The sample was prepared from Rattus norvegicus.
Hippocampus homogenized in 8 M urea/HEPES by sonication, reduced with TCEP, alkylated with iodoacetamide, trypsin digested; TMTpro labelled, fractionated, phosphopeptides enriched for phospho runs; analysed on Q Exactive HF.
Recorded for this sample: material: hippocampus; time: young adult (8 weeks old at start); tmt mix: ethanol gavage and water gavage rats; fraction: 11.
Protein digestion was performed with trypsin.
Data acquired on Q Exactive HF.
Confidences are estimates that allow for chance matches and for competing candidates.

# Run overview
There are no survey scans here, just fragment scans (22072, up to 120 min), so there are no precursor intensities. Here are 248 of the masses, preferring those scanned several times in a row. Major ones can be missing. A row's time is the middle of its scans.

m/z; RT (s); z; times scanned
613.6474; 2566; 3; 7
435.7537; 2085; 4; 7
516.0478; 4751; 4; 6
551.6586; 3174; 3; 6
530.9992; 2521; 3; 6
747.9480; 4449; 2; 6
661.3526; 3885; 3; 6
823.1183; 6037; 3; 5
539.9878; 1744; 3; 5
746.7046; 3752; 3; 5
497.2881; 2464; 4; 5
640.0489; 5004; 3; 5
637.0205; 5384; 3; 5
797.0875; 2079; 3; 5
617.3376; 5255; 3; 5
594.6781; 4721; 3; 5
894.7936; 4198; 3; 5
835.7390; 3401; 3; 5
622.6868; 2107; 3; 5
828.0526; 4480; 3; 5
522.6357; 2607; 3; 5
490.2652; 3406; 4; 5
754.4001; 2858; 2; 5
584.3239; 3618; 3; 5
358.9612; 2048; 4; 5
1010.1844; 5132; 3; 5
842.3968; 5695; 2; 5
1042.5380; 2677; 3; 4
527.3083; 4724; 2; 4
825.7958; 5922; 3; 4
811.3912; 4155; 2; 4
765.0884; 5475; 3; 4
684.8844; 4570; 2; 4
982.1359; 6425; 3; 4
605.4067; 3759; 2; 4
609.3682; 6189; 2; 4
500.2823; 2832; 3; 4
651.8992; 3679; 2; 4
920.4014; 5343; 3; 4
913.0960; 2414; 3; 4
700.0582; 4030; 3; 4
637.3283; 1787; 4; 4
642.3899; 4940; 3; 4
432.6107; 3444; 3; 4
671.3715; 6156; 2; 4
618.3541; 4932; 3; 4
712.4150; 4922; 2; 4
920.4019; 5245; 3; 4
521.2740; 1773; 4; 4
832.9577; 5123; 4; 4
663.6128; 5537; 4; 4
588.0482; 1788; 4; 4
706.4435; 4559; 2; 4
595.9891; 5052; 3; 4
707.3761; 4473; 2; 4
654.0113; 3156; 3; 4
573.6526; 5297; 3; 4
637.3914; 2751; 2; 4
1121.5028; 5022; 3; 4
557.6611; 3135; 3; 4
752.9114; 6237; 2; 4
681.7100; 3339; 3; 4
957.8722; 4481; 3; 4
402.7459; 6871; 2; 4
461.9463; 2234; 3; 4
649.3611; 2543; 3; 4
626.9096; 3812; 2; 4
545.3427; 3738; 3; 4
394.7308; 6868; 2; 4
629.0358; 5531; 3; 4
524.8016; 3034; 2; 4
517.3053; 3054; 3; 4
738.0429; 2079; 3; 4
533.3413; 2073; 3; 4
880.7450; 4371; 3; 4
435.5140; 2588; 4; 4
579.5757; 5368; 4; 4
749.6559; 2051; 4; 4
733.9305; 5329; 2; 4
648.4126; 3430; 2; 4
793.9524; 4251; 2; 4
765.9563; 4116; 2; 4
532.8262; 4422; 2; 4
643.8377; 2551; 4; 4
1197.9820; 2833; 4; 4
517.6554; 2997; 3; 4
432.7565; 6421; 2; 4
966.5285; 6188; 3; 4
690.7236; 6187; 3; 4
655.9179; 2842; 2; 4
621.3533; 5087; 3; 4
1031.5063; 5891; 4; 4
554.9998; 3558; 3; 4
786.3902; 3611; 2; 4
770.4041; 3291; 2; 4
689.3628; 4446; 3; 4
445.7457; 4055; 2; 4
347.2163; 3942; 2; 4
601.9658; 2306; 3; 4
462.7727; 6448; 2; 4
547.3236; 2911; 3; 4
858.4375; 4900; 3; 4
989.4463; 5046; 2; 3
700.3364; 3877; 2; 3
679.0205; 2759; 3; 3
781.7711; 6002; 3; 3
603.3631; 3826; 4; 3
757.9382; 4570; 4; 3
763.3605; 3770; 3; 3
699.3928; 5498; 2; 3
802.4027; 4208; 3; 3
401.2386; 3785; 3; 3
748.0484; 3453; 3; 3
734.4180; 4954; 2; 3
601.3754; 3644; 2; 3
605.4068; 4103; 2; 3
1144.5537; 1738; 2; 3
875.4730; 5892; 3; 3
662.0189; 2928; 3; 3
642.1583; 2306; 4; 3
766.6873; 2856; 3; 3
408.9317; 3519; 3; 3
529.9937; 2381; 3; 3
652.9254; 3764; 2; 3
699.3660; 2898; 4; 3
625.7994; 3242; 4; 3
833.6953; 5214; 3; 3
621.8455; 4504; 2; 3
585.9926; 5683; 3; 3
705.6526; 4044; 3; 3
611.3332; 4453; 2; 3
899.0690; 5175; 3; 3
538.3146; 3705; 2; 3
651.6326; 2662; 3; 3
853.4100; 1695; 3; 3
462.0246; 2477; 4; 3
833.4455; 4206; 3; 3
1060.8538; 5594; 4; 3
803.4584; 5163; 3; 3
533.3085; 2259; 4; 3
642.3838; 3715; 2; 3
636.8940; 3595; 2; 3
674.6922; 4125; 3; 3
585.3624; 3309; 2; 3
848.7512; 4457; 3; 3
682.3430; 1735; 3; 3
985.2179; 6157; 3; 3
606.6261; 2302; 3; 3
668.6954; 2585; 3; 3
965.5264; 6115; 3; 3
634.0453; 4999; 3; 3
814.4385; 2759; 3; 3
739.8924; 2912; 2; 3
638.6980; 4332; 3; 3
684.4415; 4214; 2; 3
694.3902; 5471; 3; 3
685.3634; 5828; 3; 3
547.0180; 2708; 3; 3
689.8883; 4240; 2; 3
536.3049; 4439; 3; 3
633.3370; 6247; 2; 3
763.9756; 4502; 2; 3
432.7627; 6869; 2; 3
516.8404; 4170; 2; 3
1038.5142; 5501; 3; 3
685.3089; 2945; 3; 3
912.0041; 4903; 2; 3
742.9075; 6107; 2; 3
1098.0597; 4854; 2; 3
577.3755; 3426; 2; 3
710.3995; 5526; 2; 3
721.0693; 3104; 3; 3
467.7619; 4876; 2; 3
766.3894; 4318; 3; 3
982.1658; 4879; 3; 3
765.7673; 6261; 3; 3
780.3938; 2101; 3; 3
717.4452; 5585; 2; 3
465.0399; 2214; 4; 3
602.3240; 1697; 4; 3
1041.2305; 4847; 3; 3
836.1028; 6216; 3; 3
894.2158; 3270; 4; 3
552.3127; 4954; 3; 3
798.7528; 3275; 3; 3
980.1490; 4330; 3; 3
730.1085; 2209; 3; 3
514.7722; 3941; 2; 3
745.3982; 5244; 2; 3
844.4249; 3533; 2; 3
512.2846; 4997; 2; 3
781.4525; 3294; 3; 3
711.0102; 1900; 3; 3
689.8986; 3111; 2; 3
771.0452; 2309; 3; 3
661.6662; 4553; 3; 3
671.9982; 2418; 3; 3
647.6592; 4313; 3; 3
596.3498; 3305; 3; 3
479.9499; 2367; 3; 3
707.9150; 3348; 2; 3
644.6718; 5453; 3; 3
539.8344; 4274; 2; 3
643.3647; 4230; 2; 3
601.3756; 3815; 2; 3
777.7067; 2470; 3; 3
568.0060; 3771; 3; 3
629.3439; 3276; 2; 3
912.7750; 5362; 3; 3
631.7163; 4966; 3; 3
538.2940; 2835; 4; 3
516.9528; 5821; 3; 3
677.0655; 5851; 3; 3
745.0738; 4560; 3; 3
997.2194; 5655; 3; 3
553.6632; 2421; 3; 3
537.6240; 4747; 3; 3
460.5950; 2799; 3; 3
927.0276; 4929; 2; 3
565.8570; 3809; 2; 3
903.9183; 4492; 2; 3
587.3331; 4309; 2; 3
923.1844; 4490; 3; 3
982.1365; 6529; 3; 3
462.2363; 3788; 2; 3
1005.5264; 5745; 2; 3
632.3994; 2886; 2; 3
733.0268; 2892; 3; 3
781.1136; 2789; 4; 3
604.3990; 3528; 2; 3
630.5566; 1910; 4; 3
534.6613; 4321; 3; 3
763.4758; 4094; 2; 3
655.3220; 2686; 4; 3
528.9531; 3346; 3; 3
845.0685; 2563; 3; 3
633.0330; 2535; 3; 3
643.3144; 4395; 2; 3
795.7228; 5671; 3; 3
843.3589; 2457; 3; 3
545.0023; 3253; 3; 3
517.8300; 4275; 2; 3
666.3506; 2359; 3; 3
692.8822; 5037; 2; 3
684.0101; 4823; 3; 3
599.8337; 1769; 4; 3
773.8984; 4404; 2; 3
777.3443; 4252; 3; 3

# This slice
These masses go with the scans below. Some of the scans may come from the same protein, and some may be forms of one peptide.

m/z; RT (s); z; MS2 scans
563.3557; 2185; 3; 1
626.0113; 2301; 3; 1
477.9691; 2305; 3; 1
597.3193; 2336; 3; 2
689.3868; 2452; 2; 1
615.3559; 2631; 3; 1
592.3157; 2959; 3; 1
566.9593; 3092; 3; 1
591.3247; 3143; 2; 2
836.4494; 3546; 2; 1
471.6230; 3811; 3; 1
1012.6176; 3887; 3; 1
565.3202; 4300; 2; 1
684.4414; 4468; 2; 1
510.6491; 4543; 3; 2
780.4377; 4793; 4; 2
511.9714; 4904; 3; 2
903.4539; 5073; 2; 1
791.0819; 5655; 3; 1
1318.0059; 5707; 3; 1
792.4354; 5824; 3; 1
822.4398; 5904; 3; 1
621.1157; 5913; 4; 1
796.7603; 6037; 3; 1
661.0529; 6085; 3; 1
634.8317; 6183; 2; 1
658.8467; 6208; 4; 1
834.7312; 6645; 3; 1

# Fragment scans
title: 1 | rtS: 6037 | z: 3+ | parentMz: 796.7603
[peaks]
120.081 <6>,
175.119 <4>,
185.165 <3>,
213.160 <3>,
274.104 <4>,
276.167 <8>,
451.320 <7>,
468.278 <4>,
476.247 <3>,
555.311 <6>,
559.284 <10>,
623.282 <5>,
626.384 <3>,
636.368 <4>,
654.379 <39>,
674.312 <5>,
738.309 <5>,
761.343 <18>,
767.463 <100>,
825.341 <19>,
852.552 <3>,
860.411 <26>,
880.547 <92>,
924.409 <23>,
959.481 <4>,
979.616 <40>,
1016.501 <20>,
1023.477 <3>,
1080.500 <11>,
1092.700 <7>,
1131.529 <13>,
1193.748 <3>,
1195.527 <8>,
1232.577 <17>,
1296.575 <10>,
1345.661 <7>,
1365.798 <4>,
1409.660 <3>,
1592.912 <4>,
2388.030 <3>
Top hit: (tmtpro)-YSVLLVLTDGVVSDM(ox)AETR
Est. probability: 0.99
From: Copine-6 (Cpne6, A6KH05)
Labelled peaks: 175.119 (y1), 185.165 (internal VL-CO), 213.160 (internal VL), 274.104 (internal TDG), 276.167 (y2), 468.278 (b1), 476.247 (y4), 555.311 (b2), 559.284 (y5-CH4SO), 623.282 (y5), 626.384 (a3), 636.368 (b3-H2O), 654.379 (b3), 674.312 (y6-CH4SO), 738.309 (y6), 761.343 (y7-CH4SO), 767.463 (b4), 825.341 (y7), 852.552 (a5), 860.411 (y8-CH4SO), 880.547 (b5), 924.409 (y8), 959.481 (y9-CH4SO), 979.616 (b6), 1016.501 (y10-CH4SO), 1023.477 (y9), 1080.500 (y10), 1092.700 (b7), 1131.529 (y11-CH4SO), 1193.748 (b8), 1195.527 (y11), 1232.577 (y12-CH4SO), 1296.575 (y12), 1345.661 (y13-CH4SO), 1365.798 (b10), 1409.660 (y13)

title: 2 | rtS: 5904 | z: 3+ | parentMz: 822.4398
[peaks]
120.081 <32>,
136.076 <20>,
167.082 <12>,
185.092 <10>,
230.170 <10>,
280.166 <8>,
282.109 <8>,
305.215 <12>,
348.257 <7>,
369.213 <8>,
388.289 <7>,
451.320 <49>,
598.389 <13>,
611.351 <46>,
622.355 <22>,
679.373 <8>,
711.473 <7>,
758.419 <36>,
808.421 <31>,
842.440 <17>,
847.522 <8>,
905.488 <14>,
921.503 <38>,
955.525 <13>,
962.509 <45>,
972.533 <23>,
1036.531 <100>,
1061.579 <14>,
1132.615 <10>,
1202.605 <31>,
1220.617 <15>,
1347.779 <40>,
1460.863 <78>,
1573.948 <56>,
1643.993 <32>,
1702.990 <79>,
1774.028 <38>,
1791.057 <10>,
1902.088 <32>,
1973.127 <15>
Top hit: (tmtpro)-M(ox)GIGELDPSIAVGFFC(cam)K(tmtpro)
Est. probability: 0.99
From: Cysteine protease ATG4B (Atg4b, A0A0G2QC33)
Labelled peaks: 120.081 (immonium F), 167.082 (internal PS-H2O), 185.092 (internal PS), 305.215 (tag ion), 369.213 (internal PSIA), 451.320 (y1), 611.351 (y2), 622.355 (b3), 679.373 (b4), 758.419 (y3), 808.421 (b5), 905.488 (y4), 921.503 (b6), 962.509 (y5), 972.533 (b7-CH4SO), 1036.531 (b7), 1061.579 (y6), 1132.615 (y7), 1202.605 (b9-H2O), 1220.617 (b9)

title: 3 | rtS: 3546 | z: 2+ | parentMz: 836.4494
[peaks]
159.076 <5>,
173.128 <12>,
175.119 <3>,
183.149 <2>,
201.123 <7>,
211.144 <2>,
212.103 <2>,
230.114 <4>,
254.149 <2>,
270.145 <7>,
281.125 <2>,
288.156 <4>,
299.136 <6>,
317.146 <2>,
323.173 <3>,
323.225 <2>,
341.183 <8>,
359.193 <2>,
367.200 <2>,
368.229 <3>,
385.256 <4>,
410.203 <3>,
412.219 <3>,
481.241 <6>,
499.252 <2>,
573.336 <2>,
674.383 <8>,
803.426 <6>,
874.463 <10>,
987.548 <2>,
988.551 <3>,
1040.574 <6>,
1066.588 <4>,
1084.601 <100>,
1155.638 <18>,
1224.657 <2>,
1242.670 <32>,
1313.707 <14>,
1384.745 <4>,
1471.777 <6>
Top hit: SLSAASAPLAETSTPLR
Est. probability: 0.99
From: ProSAAS (Pcsk1n, Q9QXU9)
Labelled peaks: 159.076 (internal SA), 173.128 (a2), 175.119 (y1), 183.149 (internal PL-CO), 201.123 (b2), 211.144 (internal PL), 212.103 (internal SAA-H2O), 230.114 (internal SAA), 270.145 (b3-H2O), 288.156 (b3), 317.146 (internal SAAS), 341.183 (b4-H2O), 359.193 (b4), 368.229 (y3-NH3), 385.256 (y3), 412.219 (b5-H2O), 499.252 (b6-H2O), 573.336 (y5), 674.383 (y6), 803.426 (y7), 874.463 (y8), 987.548 (y9), 988.551 (y9 isotope), 1066.588 (y10-H2O), 1084.601 (y10), 1155.638 (y11), 1224.657 (y12-H2O), 1242.670 (y12), 1313.707 (y13), 1384.745 (y14), 1471.777 (y15)

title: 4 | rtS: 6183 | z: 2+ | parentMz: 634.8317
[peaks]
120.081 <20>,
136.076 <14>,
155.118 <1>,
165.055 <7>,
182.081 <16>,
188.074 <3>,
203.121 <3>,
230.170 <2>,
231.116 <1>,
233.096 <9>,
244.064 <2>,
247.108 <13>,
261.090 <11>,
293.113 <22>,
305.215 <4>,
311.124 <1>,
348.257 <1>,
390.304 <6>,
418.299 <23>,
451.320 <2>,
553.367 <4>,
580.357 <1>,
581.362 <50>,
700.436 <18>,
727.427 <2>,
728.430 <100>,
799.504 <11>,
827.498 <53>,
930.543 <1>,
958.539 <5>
Top hit: (tmtpro)-LYFVMEY
Est. probability: 0.99
From: Protein kinase C gamma type (Prkcg, P63319) (or a close relative)
Labelled peaks: 120.081 (immonium F), 136.076 (immonium Y), 182.081 (y1), 203.121 (internal VM-CO), 231.116 (internal VM), 233.096 (internal ME-CO), 261.090 (internal ME), 293.113 (y2-H2O), 305.215 (tag ion), 311.124 (y2), 390.304 (a1), 418.299 (b1), 553.367 (a2), 581.362 (b2), 700.436 (a3), 728.430 (b3), 799.504 (a4), 827.498 (b4), 930.543 (a5), 958.539 (b5)

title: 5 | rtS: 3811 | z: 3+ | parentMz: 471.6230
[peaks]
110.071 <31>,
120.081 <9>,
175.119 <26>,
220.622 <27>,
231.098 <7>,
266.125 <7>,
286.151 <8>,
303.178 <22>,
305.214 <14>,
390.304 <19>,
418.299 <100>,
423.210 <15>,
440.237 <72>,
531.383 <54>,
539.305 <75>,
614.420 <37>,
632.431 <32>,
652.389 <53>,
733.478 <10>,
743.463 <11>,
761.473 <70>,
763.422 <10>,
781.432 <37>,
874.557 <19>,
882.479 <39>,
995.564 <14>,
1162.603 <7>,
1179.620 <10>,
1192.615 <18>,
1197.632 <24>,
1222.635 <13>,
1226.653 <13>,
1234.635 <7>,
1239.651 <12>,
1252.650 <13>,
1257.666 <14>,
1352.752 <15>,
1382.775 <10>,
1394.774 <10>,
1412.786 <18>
Top hit: (tmtpro)-LITELVHQR
Est. probability: 0.99
From: Cytoplasmic dynein 1 heavy chain 1 (Dync1h1, P38650)
Labelled peaks: 110.071 (immonium H), 175.119 (y1), 220.622 (y3++), 231.098 (internal TE), 266.125 (internal HQ), 286.151 (y2-NH3), 303.178 (y2), 305.214 (tag ion), 390.304 (a1), 418.299 (b1), 423.210 (y3-NH3), 440.237 (y3), 531.383 (b2), 539.305 (y4), 614.420 (b3-H2O), 632.431 (b3), 652.389 (y5), 733.478 (a4), 743.463 (b4-H2O), 761.473 (b4), 763.422 (y6-H2O), 781.432 (y6), 874.557 (b5), 882.479 (y7), 995.564 (y8)

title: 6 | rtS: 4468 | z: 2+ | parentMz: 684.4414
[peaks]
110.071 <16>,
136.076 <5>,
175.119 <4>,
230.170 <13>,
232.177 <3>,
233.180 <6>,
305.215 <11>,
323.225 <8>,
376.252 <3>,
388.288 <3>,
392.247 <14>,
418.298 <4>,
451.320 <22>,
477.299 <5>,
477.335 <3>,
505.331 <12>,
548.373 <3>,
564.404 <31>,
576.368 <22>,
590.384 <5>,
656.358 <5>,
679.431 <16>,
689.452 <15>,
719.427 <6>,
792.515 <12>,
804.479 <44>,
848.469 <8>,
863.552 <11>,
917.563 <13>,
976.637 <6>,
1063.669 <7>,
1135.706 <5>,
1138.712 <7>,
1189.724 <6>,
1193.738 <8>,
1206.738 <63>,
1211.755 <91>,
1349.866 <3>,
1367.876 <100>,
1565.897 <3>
Top hit: (tmtpro)-SLALDLK(tmtpro)
Est. probability: 0.99
From: Alpha-methylacyl-CoA racemase (Amacr, P70473)
Labelled peaks: 305.215 (tag ion), 392.247 (b1), 451.320 (y1), 477.335 (a2), 505.331 (b2), 548.373 (a3), 564.404 (y2), 576.368 (b3), 679.431 (y3), 689.452 (b4), 792.515 (y4), 804.479 (b5), 863.552 (y5), 917.563 (b6), 976.637 (y6), 1367.876 (p)

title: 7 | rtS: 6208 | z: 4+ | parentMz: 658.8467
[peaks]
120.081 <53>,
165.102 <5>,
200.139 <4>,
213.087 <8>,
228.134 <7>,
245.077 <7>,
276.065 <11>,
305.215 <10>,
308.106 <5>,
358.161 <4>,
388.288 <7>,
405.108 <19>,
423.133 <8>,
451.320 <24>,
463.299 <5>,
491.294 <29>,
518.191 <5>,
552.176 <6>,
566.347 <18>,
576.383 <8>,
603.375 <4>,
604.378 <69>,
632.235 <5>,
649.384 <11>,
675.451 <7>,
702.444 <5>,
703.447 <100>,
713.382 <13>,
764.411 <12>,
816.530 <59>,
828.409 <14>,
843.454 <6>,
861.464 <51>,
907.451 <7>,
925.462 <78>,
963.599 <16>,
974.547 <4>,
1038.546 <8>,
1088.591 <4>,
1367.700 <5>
Top hit: (tmtpro)-WLVLFC(cam)DEINLPDM(ox)DK(tmtpro)
Est. probability: 0.99
From: Cytoplasmic dynein 1 heavy chain 1 (Dync1h1, P38650)
Labelled peaks: 120.081 (immonium F), 200.139 (internal IN-CO), 213.087 (internal PD), 228.134 (internal IN), 245.077 (internal DE), 276.065 (internal C(cam)D), 305.215 (tag ion), 308.106 (internal FC(cam)), 358.161 (internal DEI), 405.108 (internal C(cam)DE), 423.133 (internal FC(cam)D), 451.320 (y1), 463.299 (a1), 491.294 (b1), 518.191 (internal C(cam)DEI), 552.176 (internal FC(cam)DE), 566.347 (y2), 576.383 (a2), 604.378 (b2), 649.384 (y3-CH4SO), 675.451 (a3), 703.447 (b3), 713.382 (y3), 764.411 (y4-CH4SO), 816.530 (b4), 828.409 (y4), 861.464 (y5-CH4SO), 907.451 (y5-H2O), 925.462 (y5), 963.599 (b5), 974.547 (y6-CH4SO), 1038.546 (y6), 1088.591 (y7-CH4SO), 1367.700 (b8)

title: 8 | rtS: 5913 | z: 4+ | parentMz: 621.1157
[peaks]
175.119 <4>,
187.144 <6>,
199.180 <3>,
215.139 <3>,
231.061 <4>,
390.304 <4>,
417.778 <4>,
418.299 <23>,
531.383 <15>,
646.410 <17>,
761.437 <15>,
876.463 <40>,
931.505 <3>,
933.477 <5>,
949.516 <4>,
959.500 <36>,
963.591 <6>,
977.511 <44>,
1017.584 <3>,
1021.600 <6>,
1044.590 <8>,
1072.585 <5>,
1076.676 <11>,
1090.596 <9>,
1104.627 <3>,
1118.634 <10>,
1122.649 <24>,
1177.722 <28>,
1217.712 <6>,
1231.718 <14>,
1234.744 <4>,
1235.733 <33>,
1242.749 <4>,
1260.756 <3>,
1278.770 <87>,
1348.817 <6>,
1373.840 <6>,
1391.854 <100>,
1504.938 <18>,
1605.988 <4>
Top hit: (tmtpro)-ILDDDTIITTLENLK(tmtpro)R
Est. probability: 0.99
From: Cytoplasmic dynein 1 heavy chain 1 (Dync1h1, P38650)
Labelled peaks: 175.119 (y1), 187.144 (internal TI-CO), 215.139 (internal TI), 231.061 (internal DD), 390.304 (a1), 417.778 (y4++), 418.299 (b1), 531.383 (b2), 646.410 (b3), 761.437 (b4), 876.463 (b5), 949.516 (a6), 959.500 (b6-H2O), 963.591 (y5), 977.511 (b6), 1072.585 (b7-H2O), 1076.676 (y6), 1090.596 (b7), 1177.722 (y7), 1260.756 (y8-H2O), 1278.770 (y8), 1373.840 (y9-H2O), 1391.854 (y9), 1504.938 (y10), 1605.988 (y11)

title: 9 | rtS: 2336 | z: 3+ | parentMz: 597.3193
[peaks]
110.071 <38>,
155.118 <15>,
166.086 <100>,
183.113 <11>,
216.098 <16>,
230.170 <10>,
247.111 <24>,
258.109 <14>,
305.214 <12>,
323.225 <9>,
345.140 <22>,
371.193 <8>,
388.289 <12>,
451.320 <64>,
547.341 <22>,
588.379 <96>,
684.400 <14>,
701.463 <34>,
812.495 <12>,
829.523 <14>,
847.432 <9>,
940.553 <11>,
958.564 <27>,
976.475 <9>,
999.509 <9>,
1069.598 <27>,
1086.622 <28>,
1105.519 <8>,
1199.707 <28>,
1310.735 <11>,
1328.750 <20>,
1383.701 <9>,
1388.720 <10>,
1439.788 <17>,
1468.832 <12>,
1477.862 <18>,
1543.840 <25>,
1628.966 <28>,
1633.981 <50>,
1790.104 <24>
Top hit: VM(ox)SQEIQEQLHK(tmtpro)
Est. probability: 0.99
From: Cytoplasmic dynein 1 heavy chain 1 (Dync1h1, P38650)
Labelled peaks: 110.071 (immonium H), 183.113 (b2-CH4SO), 216.098 (internal SQ), 247.111 (b2), 258.109 (internal QE), 305.214 (tag ion), 345.140 (internal SQE), 371.193 (internal QEI), 451.320 (y1), 588.379 (y2), 701.463 (y3), 812.495 (y4-NH3), 829.523 (y4), 940.553 (y5-H2O), 958.564 (y5), 1069.598 (y6-NH3), 1086.622 (y6), 1199.707 (y7), 1310.735 (y8-H2O), 1328.750 (y8), 1439.788 (y9-NH3), 1543.840 (y10)

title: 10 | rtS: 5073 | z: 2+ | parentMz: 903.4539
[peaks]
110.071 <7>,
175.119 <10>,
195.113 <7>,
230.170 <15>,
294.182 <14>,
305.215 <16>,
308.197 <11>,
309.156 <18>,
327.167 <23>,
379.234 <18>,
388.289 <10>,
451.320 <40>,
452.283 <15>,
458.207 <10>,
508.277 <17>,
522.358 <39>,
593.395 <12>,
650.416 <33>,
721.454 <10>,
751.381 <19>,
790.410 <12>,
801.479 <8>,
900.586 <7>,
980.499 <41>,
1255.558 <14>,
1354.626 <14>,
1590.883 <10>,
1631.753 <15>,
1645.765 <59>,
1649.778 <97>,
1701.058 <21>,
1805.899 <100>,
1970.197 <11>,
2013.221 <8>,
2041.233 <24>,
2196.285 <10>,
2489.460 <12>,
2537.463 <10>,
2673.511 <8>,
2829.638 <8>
Top hit: (tmtpro)-FVC(cam)DC(cam)IGTGFLGR
Est. probability: 0.90
From: Neurexin-2 (Nrxn2, Q63374)
Labelled peaks: 175.119 (y1), 305.215 (tag ion), 452.283 (b1), 980.499 (y9), 1255.558 (y11), 1354.626 (y12), 1805.899 (p)

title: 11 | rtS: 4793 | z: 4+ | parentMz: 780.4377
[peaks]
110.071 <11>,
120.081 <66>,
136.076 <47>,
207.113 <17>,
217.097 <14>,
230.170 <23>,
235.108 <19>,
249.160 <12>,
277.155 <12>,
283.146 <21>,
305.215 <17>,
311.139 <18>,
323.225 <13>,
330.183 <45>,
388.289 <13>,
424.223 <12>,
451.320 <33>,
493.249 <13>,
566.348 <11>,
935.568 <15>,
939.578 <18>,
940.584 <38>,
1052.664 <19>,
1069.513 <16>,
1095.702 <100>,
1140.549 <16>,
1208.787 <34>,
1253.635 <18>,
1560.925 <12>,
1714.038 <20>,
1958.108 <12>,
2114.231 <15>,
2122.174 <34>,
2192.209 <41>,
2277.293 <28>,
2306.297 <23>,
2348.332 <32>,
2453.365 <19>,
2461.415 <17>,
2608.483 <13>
Top hit: FSLYFLAYEDK(tmtpro)NDIPK(tmtpro)DK(tmtpro)
Est. probability: 0.99
From: Lactoylglutathione lyase (Glo1, Q6P7Q4)
Labelled peaks: 120.081 (immonium F), 136.076 (immonium Y), 207.113 (a2), 217.097 (b2-H2O), 235.108 (b2), 249.160 (internal LY-CO), 277.155 (internal LY), 283.146 (internal YF-CO), 305.215 (tag ion), 311.139 (internal YF), 330.183 (b3-H2O), 424.223 (internal LYF), 451.320 (y1), 493.249 (b4-H2O), 566.348 (y2), 1095.702 (y4), 1208.787 (y5), 2114.231 (y10), 2277.293 (y11), 2348.332 (y12), 2461.415 (y13), 2608.483 (y14)

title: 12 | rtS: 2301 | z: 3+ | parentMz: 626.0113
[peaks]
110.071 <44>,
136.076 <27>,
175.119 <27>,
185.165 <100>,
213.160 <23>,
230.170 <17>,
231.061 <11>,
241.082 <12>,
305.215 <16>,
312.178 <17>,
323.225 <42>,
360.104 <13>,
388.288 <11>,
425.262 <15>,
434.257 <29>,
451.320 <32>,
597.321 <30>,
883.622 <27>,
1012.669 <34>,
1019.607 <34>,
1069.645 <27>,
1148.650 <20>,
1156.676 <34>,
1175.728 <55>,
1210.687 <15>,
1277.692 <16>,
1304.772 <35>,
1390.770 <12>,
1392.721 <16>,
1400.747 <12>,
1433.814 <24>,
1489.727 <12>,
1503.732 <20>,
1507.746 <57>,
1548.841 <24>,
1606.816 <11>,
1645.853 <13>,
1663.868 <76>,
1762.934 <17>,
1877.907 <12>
Top hit: IVDDEEYEK(tmtpro)K(tmtpro)
Est. probability: 0.99
From: Sodium/calcium exchanger 2 (Slc8a2, P48768)
Labelled peaks: 136.076 (immonium Y), 185.165 (a2), 213.160 (b2), 231.061 (internal DD), 305.215 (tag ion), 360.104 (internal DDE), 451.320 (y1), 883.622 (y2), 1012.669 (y3), 1175.728 (y4), 1304.772 (y5), 1433.814 (y6), 1548.841 (y7), 1645.853 (y8-H2O), 1663.868 (y8), 1762.934 (y9)

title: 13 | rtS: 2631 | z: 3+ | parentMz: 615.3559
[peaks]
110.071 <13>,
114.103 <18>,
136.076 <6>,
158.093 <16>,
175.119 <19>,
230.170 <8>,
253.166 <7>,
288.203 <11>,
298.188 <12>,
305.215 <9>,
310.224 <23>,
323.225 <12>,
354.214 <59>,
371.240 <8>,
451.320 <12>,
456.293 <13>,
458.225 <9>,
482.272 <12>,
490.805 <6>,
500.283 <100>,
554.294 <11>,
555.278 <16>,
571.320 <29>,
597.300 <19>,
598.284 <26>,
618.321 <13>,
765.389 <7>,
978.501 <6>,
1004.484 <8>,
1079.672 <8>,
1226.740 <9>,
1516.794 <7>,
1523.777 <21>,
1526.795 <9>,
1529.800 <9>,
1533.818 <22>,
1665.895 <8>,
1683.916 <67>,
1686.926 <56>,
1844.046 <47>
Top hit: (tmtpro)-K(tmtpro)ENVFPGSTTR
Est. probability: 0.90
From: Protein kinase C gamma type (Prkcg, P63319)
Labelled peaks: 158.093 (y1-NH3), 175.119 (y1), 305.215 (tag ion), 490.805 (b3++), 618.321 (y6), 765.389 (y7), 978.501 (y9), 1079.672 (b4), 1226.740 (b5), 1844.046 (p)

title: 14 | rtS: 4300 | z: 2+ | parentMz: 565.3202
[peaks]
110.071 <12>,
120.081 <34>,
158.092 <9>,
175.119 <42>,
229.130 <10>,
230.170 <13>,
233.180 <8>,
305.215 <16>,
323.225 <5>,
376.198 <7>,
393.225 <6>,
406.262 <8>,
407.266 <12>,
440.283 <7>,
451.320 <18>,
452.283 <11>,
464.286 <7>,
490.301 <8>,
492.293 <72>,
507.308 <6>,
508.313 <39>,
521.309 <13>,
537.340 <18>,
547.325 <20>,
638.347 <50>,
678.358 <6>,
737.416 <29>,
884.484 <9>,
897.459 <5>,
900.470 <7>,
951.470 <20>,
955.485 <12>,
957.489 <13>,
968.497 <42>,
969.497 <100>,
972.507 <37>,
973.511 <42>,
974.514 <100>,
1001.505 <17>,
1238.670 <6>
Top hit: (tmtpro)-FADVFAR
Est. probability: 0.99
From: Alpha-methylacyl-CoA racemase (Amacr, P70473)
Labelled peaks: 120.081 (immonium F), 158.092 (y1-NH3), 175.119 (y1), 229.130 (y2-NH3), 305.215 (tag ion), 376.198 (y3-NH3), 393.225 (y3), 452.283 (b1), 492.293 (y4), 638.347 (b3), 678.358 (y6), 737.416 (b4), 884.484 (b5)

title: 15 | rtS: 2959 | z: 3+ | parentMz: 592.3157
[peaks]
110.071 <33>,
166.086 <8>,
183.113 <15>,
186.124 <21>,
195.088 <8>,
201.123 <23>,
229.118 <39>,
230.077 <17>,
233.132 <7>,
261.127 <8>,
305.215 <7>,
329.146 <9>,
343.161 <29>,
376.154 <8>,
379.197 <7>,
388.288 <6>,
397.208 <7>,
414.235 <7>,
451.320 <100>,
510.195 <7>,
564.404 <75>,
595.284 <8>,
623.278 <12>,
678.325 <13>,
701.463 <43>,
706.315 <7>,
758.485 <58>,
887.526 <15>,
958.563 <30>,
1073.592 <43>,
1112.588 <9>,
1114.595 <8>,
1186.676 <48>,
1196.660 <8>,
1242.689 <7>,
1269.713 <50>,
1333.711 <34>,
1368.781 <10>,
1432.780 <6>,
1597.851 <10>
Top hit: LDNVM(ox)LDAEGHIK(tmtpro)
Est. probability: 0.99
From: Protein kinase C gamma type (Prkcg, P63319)
Labelled peaks: 110.071 (immonium H), 195.088 (internal GH), 201.123 (a2), 229.118 (b2), 230.077 (internal DN), 233.132 (internal M(ox)L-CO), 261.127 (internal M(ox)L), 305.215 (tag ion), 329.146 (internal DNV), 343.161 (b3), 376.154 (internal M(ox)LD), 451.320 (y1), 564.404 (y2), 701.463 (y3), 758.485 (y4), 887.526 (y5), 958.563 (y6), 1073.592 (y7), 1186.676 (y8), 1269.713 (y9-CH4SO), 1333.711 (y9), 1368.781 (y10-CH4SO), 1432.780 (y10), 1597.851 (y12-CH4SO)

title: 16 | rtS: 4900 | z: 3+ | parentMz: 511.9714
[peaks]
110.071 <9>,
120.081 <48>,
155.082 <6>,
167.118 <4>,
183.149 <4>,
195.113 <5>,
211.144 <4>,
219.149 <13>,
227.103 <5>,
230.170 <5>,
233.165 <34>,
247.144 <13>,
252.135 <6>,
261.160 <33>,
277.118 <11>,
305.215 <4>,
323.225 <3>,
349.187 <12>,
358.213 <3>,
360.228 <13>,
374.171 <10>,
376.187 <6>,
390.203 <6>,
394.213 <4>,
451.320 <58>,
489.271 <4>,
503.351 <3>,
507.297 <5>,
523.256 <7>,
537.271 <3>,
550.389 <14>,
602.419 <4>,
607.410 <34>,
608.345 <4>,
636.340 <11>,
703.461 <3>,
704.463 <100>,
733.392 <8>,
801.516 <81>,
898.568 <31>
Top hit: IFVFEPPPGVK(tmtpro)
Est. probability: 0.99
From: Cytoplasmic dynein 1 heavy chain 1 (Dync1h1, P38650)
Labelled peaks: 120.081 (immonium F), 155.082 (internal PG), 167.118 (internal PP-CO), 195.113 (internal PP), 219.149 (internal FV-CO), 227.103 (internal EP), 233.165 (a2), 247.144 (internal FV), 252.135 (internal PPG), 261.160 (b2), 277.118 (internal FE), 305.215 (tag ion), 349.187 (internal PPPG), 360.228 (b3), 374.171 (internal FEP), 376.187 (internal VFE), 394.213 (internal FVF), 451.320 (y1), 507.297 (b4), 523.256 (internal FVFE), 550.389 (y2), 607.410 (y3), 608.345 (a5), 636.340 (b5), 704.463 (y4), 733.392 (b6), 801.516 (y5), 898.568 (y6)

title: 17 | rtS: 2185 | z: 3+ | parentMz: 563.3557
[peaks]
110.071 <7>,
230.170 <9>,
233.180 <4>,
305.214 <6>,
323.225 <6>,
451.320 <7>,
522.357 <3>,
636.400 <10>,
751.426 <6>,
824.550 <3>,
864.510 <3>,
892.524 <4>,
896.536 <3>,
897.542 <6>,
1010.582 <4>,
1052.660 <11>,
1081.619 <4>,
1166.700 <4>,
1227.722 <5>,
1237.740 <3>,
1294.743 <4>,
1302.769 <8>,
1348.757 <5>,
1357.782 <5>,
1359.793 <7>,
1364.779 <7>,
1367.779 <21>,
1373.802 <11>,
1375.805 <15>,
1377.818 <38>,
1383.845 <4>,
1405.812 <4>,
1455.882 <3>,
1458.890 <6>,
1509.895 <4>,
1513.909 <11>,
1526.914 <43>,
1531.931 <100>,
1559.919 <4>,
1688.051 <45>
Top hit: (tmtpro)-SK(tmtpro)IDNAK(tmtpro)
Est. probability: 0.90
From: Cytoplasmic dynein 1 heavy chain 1 (Dync1h1, P38650)
Labelled peaks: 305.214 (tag ion), 451.320 (y1), 522.357 (y2), 636.400 (y3), 751.426 (y4), 824.550 (b2), 864.510 (y5), 1052.660 (b4), 1166.700 (b5), 1237.740 (b6), 1688.051 (p)

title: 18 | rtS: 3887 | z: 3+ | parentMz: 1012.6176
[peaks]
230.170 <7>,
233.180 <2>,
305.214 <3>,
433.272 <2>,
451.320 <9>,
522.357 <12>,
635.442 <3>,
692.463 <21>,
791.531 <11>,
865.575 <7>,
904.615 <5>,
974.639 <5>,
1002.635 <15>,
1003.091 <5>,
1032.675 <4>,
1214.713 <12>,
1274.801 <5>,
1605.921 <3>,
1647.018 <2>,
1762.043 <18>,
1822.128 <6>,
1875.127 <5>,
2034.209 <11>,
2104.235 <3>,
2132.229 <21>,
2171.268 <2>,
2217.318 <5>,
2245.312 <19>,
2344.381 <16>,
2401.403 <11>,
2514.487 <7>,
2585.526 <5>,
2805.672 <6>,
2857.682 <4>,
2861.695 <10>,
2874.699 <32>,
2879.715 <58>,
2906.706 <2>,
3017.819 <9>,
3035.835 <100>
Top hit: (tmtpro)-QK(tmtpro)HPDK(tmtpro)DLEQLVGIAK(tmtpro)
Est. probability: 0.99
From: Sodium/calcium exchanger 2 (Slc8a2, P48768)
Labelled peaks: 305.214 (tag ion), 433.272 (b1), 451.320 (y1), 522.357 (y2), 635.442 (y3), 692.463 (y4), 791.531 (y5), 865.575 (b2), 904.615 (y6), 974.639 (a3), 1002.635 (b3), 1032.675 (y7), 1214.713 (b5), 1274.801 (y9), 1647.018 (b6), 1762.043 (b7), 1822.128 (y11), 1875.127 (b8), 2034.209 (y13), 2104.235 (a10), 2132.229 (b10), 2171.268 (y14), 2217.318 (a11), 2245.312 (b11), 2344.381 (b12), 2401.403 (b13), 2514.487 (b14), 2585.526 (b15), 3035.835 (p)

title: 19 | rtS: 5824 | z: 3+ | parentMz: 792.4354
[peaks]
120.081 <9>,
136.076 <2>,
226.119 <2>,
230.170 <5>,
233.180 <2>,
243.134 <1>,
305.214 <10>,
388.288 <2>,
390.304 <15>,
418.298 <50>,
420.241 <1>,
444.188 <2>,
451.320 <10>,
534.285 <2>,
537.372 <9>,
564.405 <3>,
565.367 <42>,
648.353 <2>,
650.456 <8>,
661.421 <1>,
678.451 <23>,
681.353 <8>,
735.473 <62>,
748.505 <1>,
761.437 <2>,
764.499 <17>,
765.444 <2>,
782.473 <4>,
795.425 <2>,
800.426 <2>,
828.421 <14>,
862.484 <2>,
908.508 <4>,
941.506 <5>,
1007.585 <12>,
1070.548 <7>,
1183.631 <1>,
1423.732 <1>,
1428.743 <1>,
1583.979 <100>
Top hit: (tmtpro)-DNFFIELGQPQW(diox)LK(tmtpro)
Est. probability: 0.90
From: Sodium/calcium exchanger 2 (Slc8a2, P48768)
Labelled peaks: 120.081 (immonium F), 305.214 (tag ion), 420.241 (b1), 451.320 (y1), 534.285 (b2), 564.405 (y2), 681.353 (b3), 765.444 (y3-NH3), 782.473 (y3), 800.426 (a4), 828.421 (b4), 941.506 (b5), 1007.585 (y5), 1070.548 (b6), 1183.631 (b7)

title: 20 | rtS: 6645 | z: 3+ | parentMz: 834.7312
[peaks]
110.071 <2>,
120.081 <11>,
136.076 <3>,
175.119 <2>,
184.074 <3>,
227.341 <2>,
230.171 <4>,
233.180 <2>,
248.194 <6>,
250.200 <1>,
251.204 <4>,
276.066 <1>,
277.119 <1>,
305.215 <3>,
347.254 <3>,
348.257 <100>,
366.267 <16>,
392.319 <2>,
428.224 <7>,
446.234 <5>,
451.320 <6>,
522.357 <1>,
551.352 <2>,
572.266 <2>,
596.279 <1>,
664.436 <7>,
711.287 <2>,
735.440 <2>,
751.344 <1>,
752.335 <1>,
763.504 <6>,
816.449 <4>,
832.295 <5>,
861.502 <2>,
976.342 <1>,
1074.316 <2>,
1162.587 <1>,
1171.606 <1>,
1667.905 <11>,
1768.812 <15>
Top hit: (tmtpro)-FVLVFN(deam)C(cam)DETFDFQAMGR isolated at M+1
Est. probability: 0.30
Also possible: (tmtpro)-FVLVFNC(cam)DETFDFQ(deam)AMGR isolated at M+1 (0.10)
From: Cytoplasmic dynein 1 heavy chain 1 (Dync1h1, P38650), if the peptide is right
Labelled peaks, taking the likeliest candidate: 120.081 (immonium F), 175.119 (y1), 305.215 (tag ion), 551.352 (b2), 664.436 (b3), 763.504 (b4)

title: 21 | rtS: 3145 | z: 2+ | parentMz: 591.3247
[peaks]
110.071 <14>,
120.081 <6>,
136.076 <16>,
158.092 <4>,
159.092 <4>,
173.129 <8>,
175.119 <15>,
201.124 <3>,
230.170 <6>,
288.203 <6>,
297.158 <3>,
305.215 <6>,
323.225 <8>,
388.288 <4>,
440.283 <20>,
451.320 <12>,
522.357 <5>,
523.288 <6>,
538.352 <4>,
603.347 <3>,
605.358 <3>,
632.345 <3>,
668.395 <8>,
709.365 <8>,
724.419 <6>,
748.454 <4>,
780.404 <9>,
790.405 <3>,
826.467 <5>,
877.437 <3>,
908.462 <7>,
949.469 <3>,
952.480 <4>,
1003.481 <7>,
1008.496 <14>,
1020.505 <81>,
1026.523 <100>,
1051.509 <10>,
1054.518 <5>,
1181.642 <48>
Top hit: (tmtpro)-SMWAQVR
Est. probability: 0.90
From: Palmitoyl thioesterase CPT1C (Cpt1c, F1LN46)
Labelled peaks: 158.092 (y1-NH3), 159.092 (immonium W), 175.119 (y1), 305.215 (tag ion), 523.288 (b2), 709.365 (b3), 780.404 (b4), 790.405 (y6), 908.462 (b5), 1181.642 (p)

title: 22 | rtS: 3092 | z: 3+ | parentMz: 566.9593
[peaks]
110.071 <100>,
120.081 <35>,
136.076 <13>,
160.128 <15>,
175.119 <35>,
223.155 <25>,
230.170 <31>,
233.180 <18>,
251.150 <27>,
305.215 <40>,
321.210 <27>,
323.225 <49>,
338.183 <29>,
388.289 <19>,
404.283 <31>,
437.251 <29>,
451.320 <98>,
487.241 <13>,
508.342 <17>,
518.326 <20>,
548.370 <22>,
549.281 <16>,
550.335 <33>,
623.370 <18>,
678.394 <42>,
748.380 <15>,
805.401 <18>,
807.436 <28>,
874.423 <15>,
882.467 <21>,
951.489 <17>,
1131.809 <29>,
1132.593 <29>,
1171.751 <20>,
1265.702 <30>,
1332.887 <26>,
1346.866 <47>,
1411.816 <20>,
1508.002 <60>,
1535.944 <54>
Top hit: (tmtpro)-VNDDGSEQLVYR
Est. probability: 0.99
From: Copine-7 (Cpne7, H1UBN0)
Labelled peaks: 136.076 (immonium Y), 175.119 (y1), 305.215 (tag ion), 338.183 (y2), 404.283 (b1), 437.251 (y3), 518.326 (b2), 550.335 (y4), 678.394 (y5), 748.380 (b4), 805.401 (b5), 807.436 (y6), 874.423 (b6-H2O), 951.489 (y8)

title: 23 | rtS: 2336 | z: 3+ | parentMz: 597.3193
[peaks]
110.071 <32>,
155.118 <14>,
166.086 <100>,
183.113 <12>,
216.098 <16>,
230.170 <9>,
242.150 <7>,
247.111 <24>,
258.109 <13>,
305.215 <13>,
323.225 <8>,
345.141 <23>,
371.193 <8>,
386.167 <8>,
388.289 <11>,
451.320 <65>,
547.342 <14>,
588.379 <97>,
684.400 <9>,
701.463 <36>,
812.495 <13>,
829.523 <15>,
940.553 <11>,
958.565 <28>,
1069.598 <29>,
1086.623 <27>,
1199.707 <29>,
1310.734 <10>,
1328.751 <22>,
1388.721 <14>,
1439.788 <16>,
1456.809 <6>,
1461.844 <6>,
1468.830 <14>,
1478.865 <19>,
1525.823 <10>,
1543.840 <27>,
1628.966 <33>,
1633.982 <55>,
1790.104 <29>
Same precursor as scan 9 and at about the same time. Recurring here: that scan's y2, y3, y4, y5, y6, y7, y8 and y10.
Top hit: VM(ox)SQEIQEQLHK(tmtpro)
Est. probability: 0.99
From: Cytoplasmic dynein 1 heavy chain 1 (Dync1h1, P38650)
Labelled peaks: 110.071 (immonium H), 183.113 (b2-CH4SO), 216.098 (internal SQ), 242.150 (internal IQ), 247.111 (b2), 258.109 (internal QE), 305.215 (tag ion), 345.141 (internal SQE), 371.193 (internal QEI), 386.167 (internal QEQ), 451.320 (y1), 588.379 (y2), 701.463 (y3), 812.495 (y4-NH3), 829.523 (y4), 940.553 (y5-H2O), 958.565 (y5), 1069.598 (y6-NH3), 1086.623 (y6), 1199.707 (y7), 1310.734 (y8-H2O), 1328.751 (y8), 1439.788 (y9-NH3), 1456.809 (y9), 1525.823 (y10-H2O), 1543.840 (y10)

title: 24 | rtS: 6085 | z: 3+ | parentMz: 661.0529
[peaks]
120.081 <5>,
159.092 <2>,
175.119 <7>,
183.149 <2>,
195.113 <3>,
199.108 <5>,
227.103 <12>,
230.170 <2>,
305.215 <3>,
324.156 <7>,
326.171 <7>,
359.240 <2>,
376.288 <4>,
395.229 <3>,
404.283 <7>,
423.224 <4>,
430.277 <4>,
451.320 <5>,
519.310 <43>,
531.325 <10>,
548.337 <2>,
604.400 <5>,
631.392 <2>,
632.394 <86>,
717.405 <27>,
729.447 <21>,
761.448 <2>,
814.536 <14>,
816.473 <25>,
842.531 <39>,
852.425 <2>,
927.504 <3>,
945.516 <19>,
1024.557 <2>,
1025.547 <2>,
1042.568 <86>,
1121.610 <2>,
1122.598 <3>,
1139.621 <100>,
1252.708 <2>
Top hit: (tmtpro)-VDLPLPPEVWTAALR
Est. probability: 0.99
From: Neurexin-2 (Nrxn2, Q63374)
Labelled peaks: 159.092 (immonium W), 175.119 (y1), 195.113 (internal PP), 199.108 (internal PE-CO), 227.103 (internal PE), 305.215 (tag ion), 324.156 (internal PPE), 326.171 (internal DLP), 359.240 (y3), 376.288 (a1), 404.283 (b1), 423.224 (internal PPEV), 430.277 (y4), 519.310 (b2), 531.325 (y5), 604.400 (a3), 632.394 (b3), 717.405 (y6), 729.447 (b4), 814.536 (a5), 816.473 (y7), 842.531 (b5), 927.504 (y8-H2O), 945.516 (y8), 1024.557 (y9-H2O), 1025.547 (y9-NH3), 1042.568 (y9), 1121.610 (y10-H2O), 1122.598 (y10-NH3), 1139.621 (y10), 1252.708 (y11)

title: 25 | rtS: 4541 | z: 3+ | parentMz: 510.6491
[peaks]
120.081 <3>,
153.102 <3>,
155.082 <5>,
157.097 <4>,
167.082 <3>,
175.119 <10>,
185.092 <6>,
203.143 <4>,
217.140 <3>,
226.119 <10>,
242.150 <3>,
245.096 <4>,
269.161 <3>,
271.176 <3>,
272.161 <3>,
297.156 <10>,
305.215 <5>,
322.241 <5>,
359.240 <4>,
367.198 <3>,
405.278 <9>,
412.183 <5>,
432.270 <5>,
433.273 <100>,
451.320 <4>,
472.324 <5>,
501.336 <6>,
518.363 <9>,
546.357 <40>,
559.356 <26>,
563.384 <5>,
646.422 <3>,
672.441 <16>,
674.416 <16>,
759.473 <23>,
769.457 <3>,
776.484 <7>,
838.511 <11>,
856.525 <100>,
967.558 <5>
Top hit: (tmtpro)-QIQPSISLALR
Est. probability: 0.99
From: Palmitoyl thioesterase CPT1C (Cpt1c, F1LN46)
Labelled peaks: 157.097 (internal PS-CO), 167.082 (internal PS-H2O), 175.119 (y1), 185.092 (internal PS), 226.119 (internal QP), 242.150 (internal IQ), 271.176 (y2-NH3), 272.161 (internal SLA), 305.215 (tag ion), 359.240 (y3), 405.278 (a1), 433.273 (b1), 472.324 (y4), 518.363 (a2), 546.357 (b2), 559.356 (y5), 646.422 (a3), 672.441 (y6), 674.416 (b3), 759.473 (y7), 838.511 (y8-H2O), 856.525 (y8), 967.558 (y9-NH3)

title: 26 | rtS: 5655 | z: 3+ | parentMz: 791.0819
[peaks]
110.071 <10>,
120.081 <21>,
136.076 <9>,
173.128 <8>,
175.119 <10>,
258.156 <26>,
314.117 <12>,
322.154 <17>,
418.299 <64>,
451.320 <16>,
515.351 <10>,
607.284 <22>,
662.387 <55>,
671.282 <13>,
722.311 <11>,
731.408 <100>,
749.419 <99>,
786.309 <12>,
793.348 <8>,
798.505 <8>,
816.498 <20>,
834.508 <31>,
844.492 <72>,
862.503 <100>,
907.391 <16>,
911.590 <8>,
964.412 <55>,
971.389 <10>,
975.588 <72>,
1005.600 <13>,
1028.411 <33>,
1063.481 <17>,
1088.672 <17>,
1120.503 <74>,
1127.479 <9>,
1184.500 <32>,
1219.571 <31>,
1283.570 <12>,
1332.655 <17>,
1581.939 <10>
Top hit: (tmtpro)-LPM(ox)SIIIVGVGNADFSDM(ox)R
Est. probability: 0.99
From: Copine-6 (Cpne6, A6KH05)
Labelled peaks: 120.081 (immonium F), 175.119 (y1), 258.156 (y2-CH4SO), 322.154 (y2), 418.299 (b1), 515.351 (b2), 607.284 (y5-CH4SO), 662.387 (b3), 671.282 (y5), 722.311 (y6-CH4SO), 731.408 (b4-H2O), 749.419 (b4), 786.309 (y6), 793.348 (y7-CH4SO), 798.505 (b5-CH4SO), 834.508 (a5), 844.492 (b5-H2O), 862.503 (b5), 907.391 (y8-CH4SO), 911.590 (b6-CH4SO), 964.412 (y9-CH4SO), 971.389 (y8), 975.588 (b6), 1028.411 (y9), 1063.481 (y10-CH4SO), 1088.672 (b7), 1120.503 (y11-CH4SO), 1127.479 (y10), 1184.500 (y11), 1219.571 (y12-CH4SO), 1283.570 (y12), 1332.655 (y13-CH4SO)

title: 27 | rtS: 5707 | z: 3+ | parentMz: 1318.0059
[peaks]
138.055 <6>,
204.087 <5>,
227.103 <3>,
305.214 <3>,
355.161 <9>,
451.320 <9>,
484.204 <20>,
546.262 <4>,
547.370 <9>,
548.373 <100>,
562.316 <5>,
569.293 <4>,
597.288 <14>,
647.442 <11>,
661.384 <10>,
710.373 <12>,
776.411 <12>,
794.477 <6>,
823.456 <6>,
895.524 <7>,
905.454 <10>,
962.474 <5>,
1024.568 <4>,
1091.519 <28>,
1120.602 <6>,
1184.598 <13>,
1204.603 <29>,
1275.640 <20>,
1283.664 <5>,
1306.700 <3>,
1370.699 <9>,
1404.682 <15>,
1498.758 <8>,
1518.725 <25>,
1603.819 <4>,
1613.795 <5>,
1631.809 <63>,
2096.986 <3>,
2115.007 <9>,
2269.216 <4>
Top hit: (tmtpro)-GEAVDEGEIAENLPEQEILIQSVC(cam)ETM(ox)VPK(tmtpro)
Est. probability: 0.99
From: a variant or close relative of Cytoplasmic dynein 1 heavy chain 1 (Dync1h1, P38650)
Labelled peaks: 227.103 (internal PE), 305.214 (tag ion), 355.161 (internal PEQ), 451.320 (y1), 484.204 (internal PEQE), 548.373 (y2), 562.316 (b3), 597.288 (internal PEQEI), 647.442 (y3), 661.384 (b4), 710.373 (internal PEQEIL), 776.411 (b5), 794.477 (y4), 895.524 (y5), 905.454 (b6), 962.474 (b7), 1024.568 (y6), 1091.519 (b8), 1120.602 (y7-CH4SO), 1184.598 (y7), 1204.603 (b9), 1275.640 (b10), 1283.664 (y8), 1306.700 (y9-CH4SO), 1370.699 (y9), 1404.682 (b11), 1498.758 (y10), 1518.725 (b12), 1603.819 (a13), 1613.795 (b13-H2O), 1631.809 (b13), 2096.986 (b17-H2O), 2115.007 (b17)

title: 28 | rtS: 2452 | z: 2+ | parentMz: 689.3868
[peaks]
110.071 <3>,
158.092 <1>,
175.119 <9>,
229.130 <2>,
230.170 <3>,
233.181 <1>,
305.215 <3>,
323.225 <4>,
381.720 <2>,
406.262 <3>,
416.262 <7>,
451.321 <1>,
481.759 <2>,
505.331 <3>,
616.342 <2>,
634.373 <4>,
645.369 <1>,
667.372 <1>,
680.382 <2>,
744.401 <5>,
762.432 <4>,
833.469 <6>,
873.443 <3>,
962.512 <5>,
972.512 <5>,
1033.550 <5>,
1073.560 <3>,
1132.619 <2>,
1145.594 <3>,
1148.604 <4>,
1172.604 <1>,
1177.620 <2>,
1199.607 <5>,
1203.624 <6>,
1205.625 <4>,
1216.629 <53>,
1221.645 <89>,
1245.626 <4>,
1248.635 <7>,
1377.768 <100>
Top hit: (tmtpro)-TVEQAEAVAR
Est. probability: 0.99
From: Cytoplasmic dynein 1 heavy chain 1 (Dync1h1, P38650)
Labelled peaks: 158.092 (y1-NH3), 175.119 (y1), 229.130 (y2-NH3), 305.215 (tag ion), 406.262 (b1), 416.262 (y4), 505.331 (b2), 616.342 (y6), 634.373 (b3), 680.382 (p-H2O++), 744.401 (y7), 762.432 (b4), 833.469 (b5), 873.443 (y8), 962.512 (b6), 972.512 (y9), 1033.550 (b7), 1132.619 (b8), 1377.768 (p)

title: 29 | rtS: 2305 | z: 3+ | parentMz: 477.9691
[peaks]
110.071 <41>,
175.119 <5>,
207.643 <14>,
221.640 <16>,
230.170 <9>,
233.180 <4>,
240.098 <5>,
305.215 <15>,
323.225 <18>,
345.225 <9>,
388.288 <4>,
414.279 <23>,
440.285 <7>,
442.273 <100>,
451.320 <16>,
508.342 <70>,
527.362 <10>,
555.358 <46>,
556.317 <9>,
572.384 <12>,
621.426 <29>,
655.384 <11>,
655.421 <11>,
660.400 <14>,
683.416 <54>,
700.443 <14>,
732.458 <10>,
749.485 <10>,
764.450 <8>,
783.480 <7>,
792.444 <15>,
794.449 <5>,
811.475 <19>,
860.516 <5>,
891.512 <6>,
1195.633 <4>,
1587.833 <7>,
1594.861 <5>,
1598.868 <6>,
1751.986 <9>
Top hit: (tmtpro)-HIQQLGK(tmtpro)
Est. probability: 0.99
From: Protein kinase C gamma type (Prkcg, P63319)
Labelled peaks: 110.071 (immonium H), 221.640 (b1++), 305.215 (tag ion), 414.279 (a1), 442.273 (b1), 451.320 (y1), 508.342 (y2), 527.362 (a2), 555.358 (b2), 621.426 (y3), 655.421 (a3), 683.416 (b3), 732.458 (y4-NH3), 749.485 (y4), 783.480 (a4), 794.449 (b4-NH3), 811.475 (b4), 860.516 (y5-NH3)

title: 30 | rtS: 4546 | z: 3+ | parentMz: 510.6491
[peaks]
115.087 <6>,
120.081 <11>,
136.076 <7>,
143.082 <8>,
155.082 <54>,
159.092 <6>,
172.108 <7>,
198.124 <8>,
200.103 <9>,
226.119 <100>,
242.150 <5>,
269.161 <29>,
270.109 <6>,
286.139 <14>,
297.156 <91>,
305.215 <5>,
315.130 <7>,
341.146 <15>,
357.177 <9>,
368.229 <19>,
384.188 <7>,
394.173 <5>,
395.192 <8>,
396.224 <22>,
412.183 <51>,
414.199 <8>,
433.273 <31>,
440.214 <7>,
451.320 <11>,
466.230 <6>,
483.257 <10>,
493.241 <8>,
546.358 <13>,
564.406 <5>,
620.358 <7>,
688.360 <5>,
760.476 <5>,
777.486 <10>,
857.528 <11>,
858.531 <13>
Top hit: (tmtpro)-QLQVDLQILR
Est. probability: 0.35
Also possible: (tmtpro)-QIQPSISLALR (0.25)
Different peptides fit this precursor.
From: Microtubule-actin cross-linking factor 1 (Macf1, D3ZHV2), if the peptide is right
Labelled peaks, taking the likeliest candidate: 305.215 (tag ion), 433.273 (b1), 546.358 (b2)

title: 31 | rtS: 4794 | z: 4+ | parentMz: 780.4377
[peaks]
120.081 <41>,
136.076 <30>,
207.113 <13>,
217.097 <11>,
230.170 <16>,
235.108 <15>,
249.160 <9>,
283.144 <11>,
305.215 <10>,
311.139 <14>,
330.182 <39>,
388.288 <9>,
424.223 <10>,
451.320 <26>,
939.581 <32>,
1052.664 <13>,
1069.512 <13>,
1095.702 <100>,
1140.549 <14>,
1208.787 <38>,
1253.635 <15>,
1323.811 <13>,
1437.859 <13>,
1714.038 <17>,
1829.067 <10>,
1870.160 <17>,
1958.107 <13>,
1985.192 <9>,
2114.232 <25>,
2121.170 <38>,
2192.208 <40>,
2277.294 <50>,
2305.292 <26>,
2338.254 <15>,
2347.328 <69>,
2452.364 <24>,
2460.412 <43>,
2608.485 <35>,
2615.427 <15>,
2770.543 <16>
Same precursor as scan 11 and at about the same time. Recurring here: that scan's b2, y1, y4, y5, y10, y11 and y14.
Top hit: FSLYFLAYEDK(tmtpro)NDIPK(tmtpro)DK(tmtpro)
Est. probability: 0.99
From: Lactoylglutathione lyase (Glo1, Q6P7Q4)
Labelled peaks: 120.081 (immonium F), 136.076 (immonium Y), 207.113 (a2), 217.097 (b2-H2O), 235.108 (b2), 283.144 (internal YF-CO), 305.215 (tag ion), 311.139 (internal YF), 330.182 (b3-H2O), 424.223 (internal LYF), 451.320 (y1), 1095.702 (y4), 1208.787 (y5), 1323.811 (y6), 1437.859 (y7), 1870.160 (y8), 1985.192 (y9), 2114.232 (y10), 2277.294 (y11), 2608.485 (y14)

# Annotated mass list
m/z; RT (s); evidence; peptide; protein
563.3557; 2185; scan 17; (tmtpro)-SK(tmtpro)IDNAK(tmtpro); Dync1h1
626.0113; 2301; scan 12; IVDDEEYEK(tmtpro)K(tmtpro); Slc8a2
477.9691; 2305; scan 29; (tmtpro)-HIQQLGK(tmtpro); Prkcg
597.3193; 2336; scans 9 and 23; VM(ox)SQEIQEQLHK(tmtpro); Dync1h1
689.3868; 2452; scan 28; (tmtpro)-TVEQAEAVAR; Dync1h1
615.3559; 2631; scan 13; (tmtpro)-K(tmtpro)ENVFPGSTTR; Prkcg
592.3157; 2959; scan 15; LDNVM(ox)LDAEGHIK(tmtpro); Prkcg
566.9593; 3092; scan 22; (tmtpro)-VNDDGSEQLVYR; Cpne7
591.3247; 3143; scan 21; (tmtpro)-SMWAQVR; Cpt1c
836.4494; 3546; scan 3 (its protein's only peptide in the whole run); SLSAASAPLAETSTPLR; Pcsk1n (rests on one peptide)
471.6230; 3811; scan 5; (tmtpro)-LITELVHQR; Dync1h1
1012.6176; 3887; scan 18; (tmtpro)-QK(tmtpro)HPDK(tmtpro)DLEQLVGIAK(tmtpro); Slc8a2
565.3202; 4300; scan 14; (tmtpro)-FADVFAR; Amacr
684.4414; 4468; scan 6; (tmtpro)-SLALDLK(tmtpro); Amacr
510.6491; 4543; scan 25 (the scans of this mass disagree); (tmtpro)-QIQPSISLALR; Cpt1c
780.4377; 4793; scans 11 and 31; FSLYFLAYEDK(tmtpro)NDIPK(tmtpro)DK(tmtpro); Glo1
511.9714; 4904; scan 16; IFVFEPPPGVK(tmtpro); Dync1h1
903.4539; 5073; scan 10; (tmtpro)-FVC(cam)DC(cam)IGTGFLGR; Nrxn2
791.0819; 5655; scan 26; (tmtpro)-LPM(ox)SIIIVGVGNADFSDM(ox)R; Cpne6
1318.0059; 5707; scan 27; (tmtpro)-GEAVDEGEIAENLPEQEILIQSVC(cam)ETM(ox)VPK(tmtpro); a variant or close relative of Dync1h1
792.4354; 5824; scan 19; (tmtpro)-DNFFIELGQPQW(diox)LK(tmtpro); Slc8a2
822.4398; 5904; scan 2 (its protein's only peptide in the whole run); (tmtpro)-M(ox)GIGELDPSIAVGFFC(cam)K(tmtpro); Atg4b (rests on one peptide)
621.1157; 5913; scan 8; (tmtpro)-ILDDDTIITTLENLK(tmtpro)R; Dync1h1
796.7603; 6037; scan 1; (tmtpro)-YSVLLVLTDGVVSDM(ox)AETR; Cpne6
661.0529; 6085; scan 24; (tmtpro)-VDLPLPPEVWTAALR; Nrxn2
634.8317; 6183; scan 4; (tmtpro)-LYFVMEY; Prkcg (or a close relative)
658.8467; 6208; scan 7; (tmtpro)-WLVLFC(cam)DEINLPDM(ox)DK(tmtpro); Dync1h1
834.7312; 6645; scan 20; (tmtpro)-FVLVFN(deam)C(cam)DETFDFQAMGR isolated at M+1 (only a guess); Dync1h1, if the peptide is right

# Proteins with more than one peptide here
- Scans 1 and 26: 2 peptides of Copine-6 (Cpne6, A6KH05). These scans cover residues 435-453 and 462-480 of its 557 residues.
- Scans 4, 13, 15 and 29: 4 peptides of Protein kinase C gamma type (Prkcg, P63319). These scans cover residues 430-436, 445-451, 483-495 and 503-513 of its 697 residues. 1 of the peptides could also come from a close relative.
- Scans 5, 7, 8, 9, 16, 17, 23, 27 and 28: 8 peptides of Cytoplasmic dynein 1 heavy chain 1 (Dync1h1, P38650) or of its close relatives. Scan 20 may belong here too.
- Scans 6 and 14: 2 peptides of Alpha-methylacyl-CoA racemase (Amacr, P70473). These scans cover residues 52-58 and 271-277 of its 382 residues.
- Scans 10 and 24: 2 peptides of Neurexin-2 (Nrxn2, Q63374). These scans cover residues 637-651 and 712-724 of its 1715 residues.
- Scans 12, 18 and 19: 3 peptides of Sodium/calcium exchanger 2 (Slc8a2, P48768). These scans cover residues 324-339 and 595-618 of its 921 residues.
- Scans 21 and 25: 2 peptides of Palmitoyl thioesterase CPT1C (Cpt1c, F1LN46). These scans cover residues 387-393 and 521-531 of its 801 residues.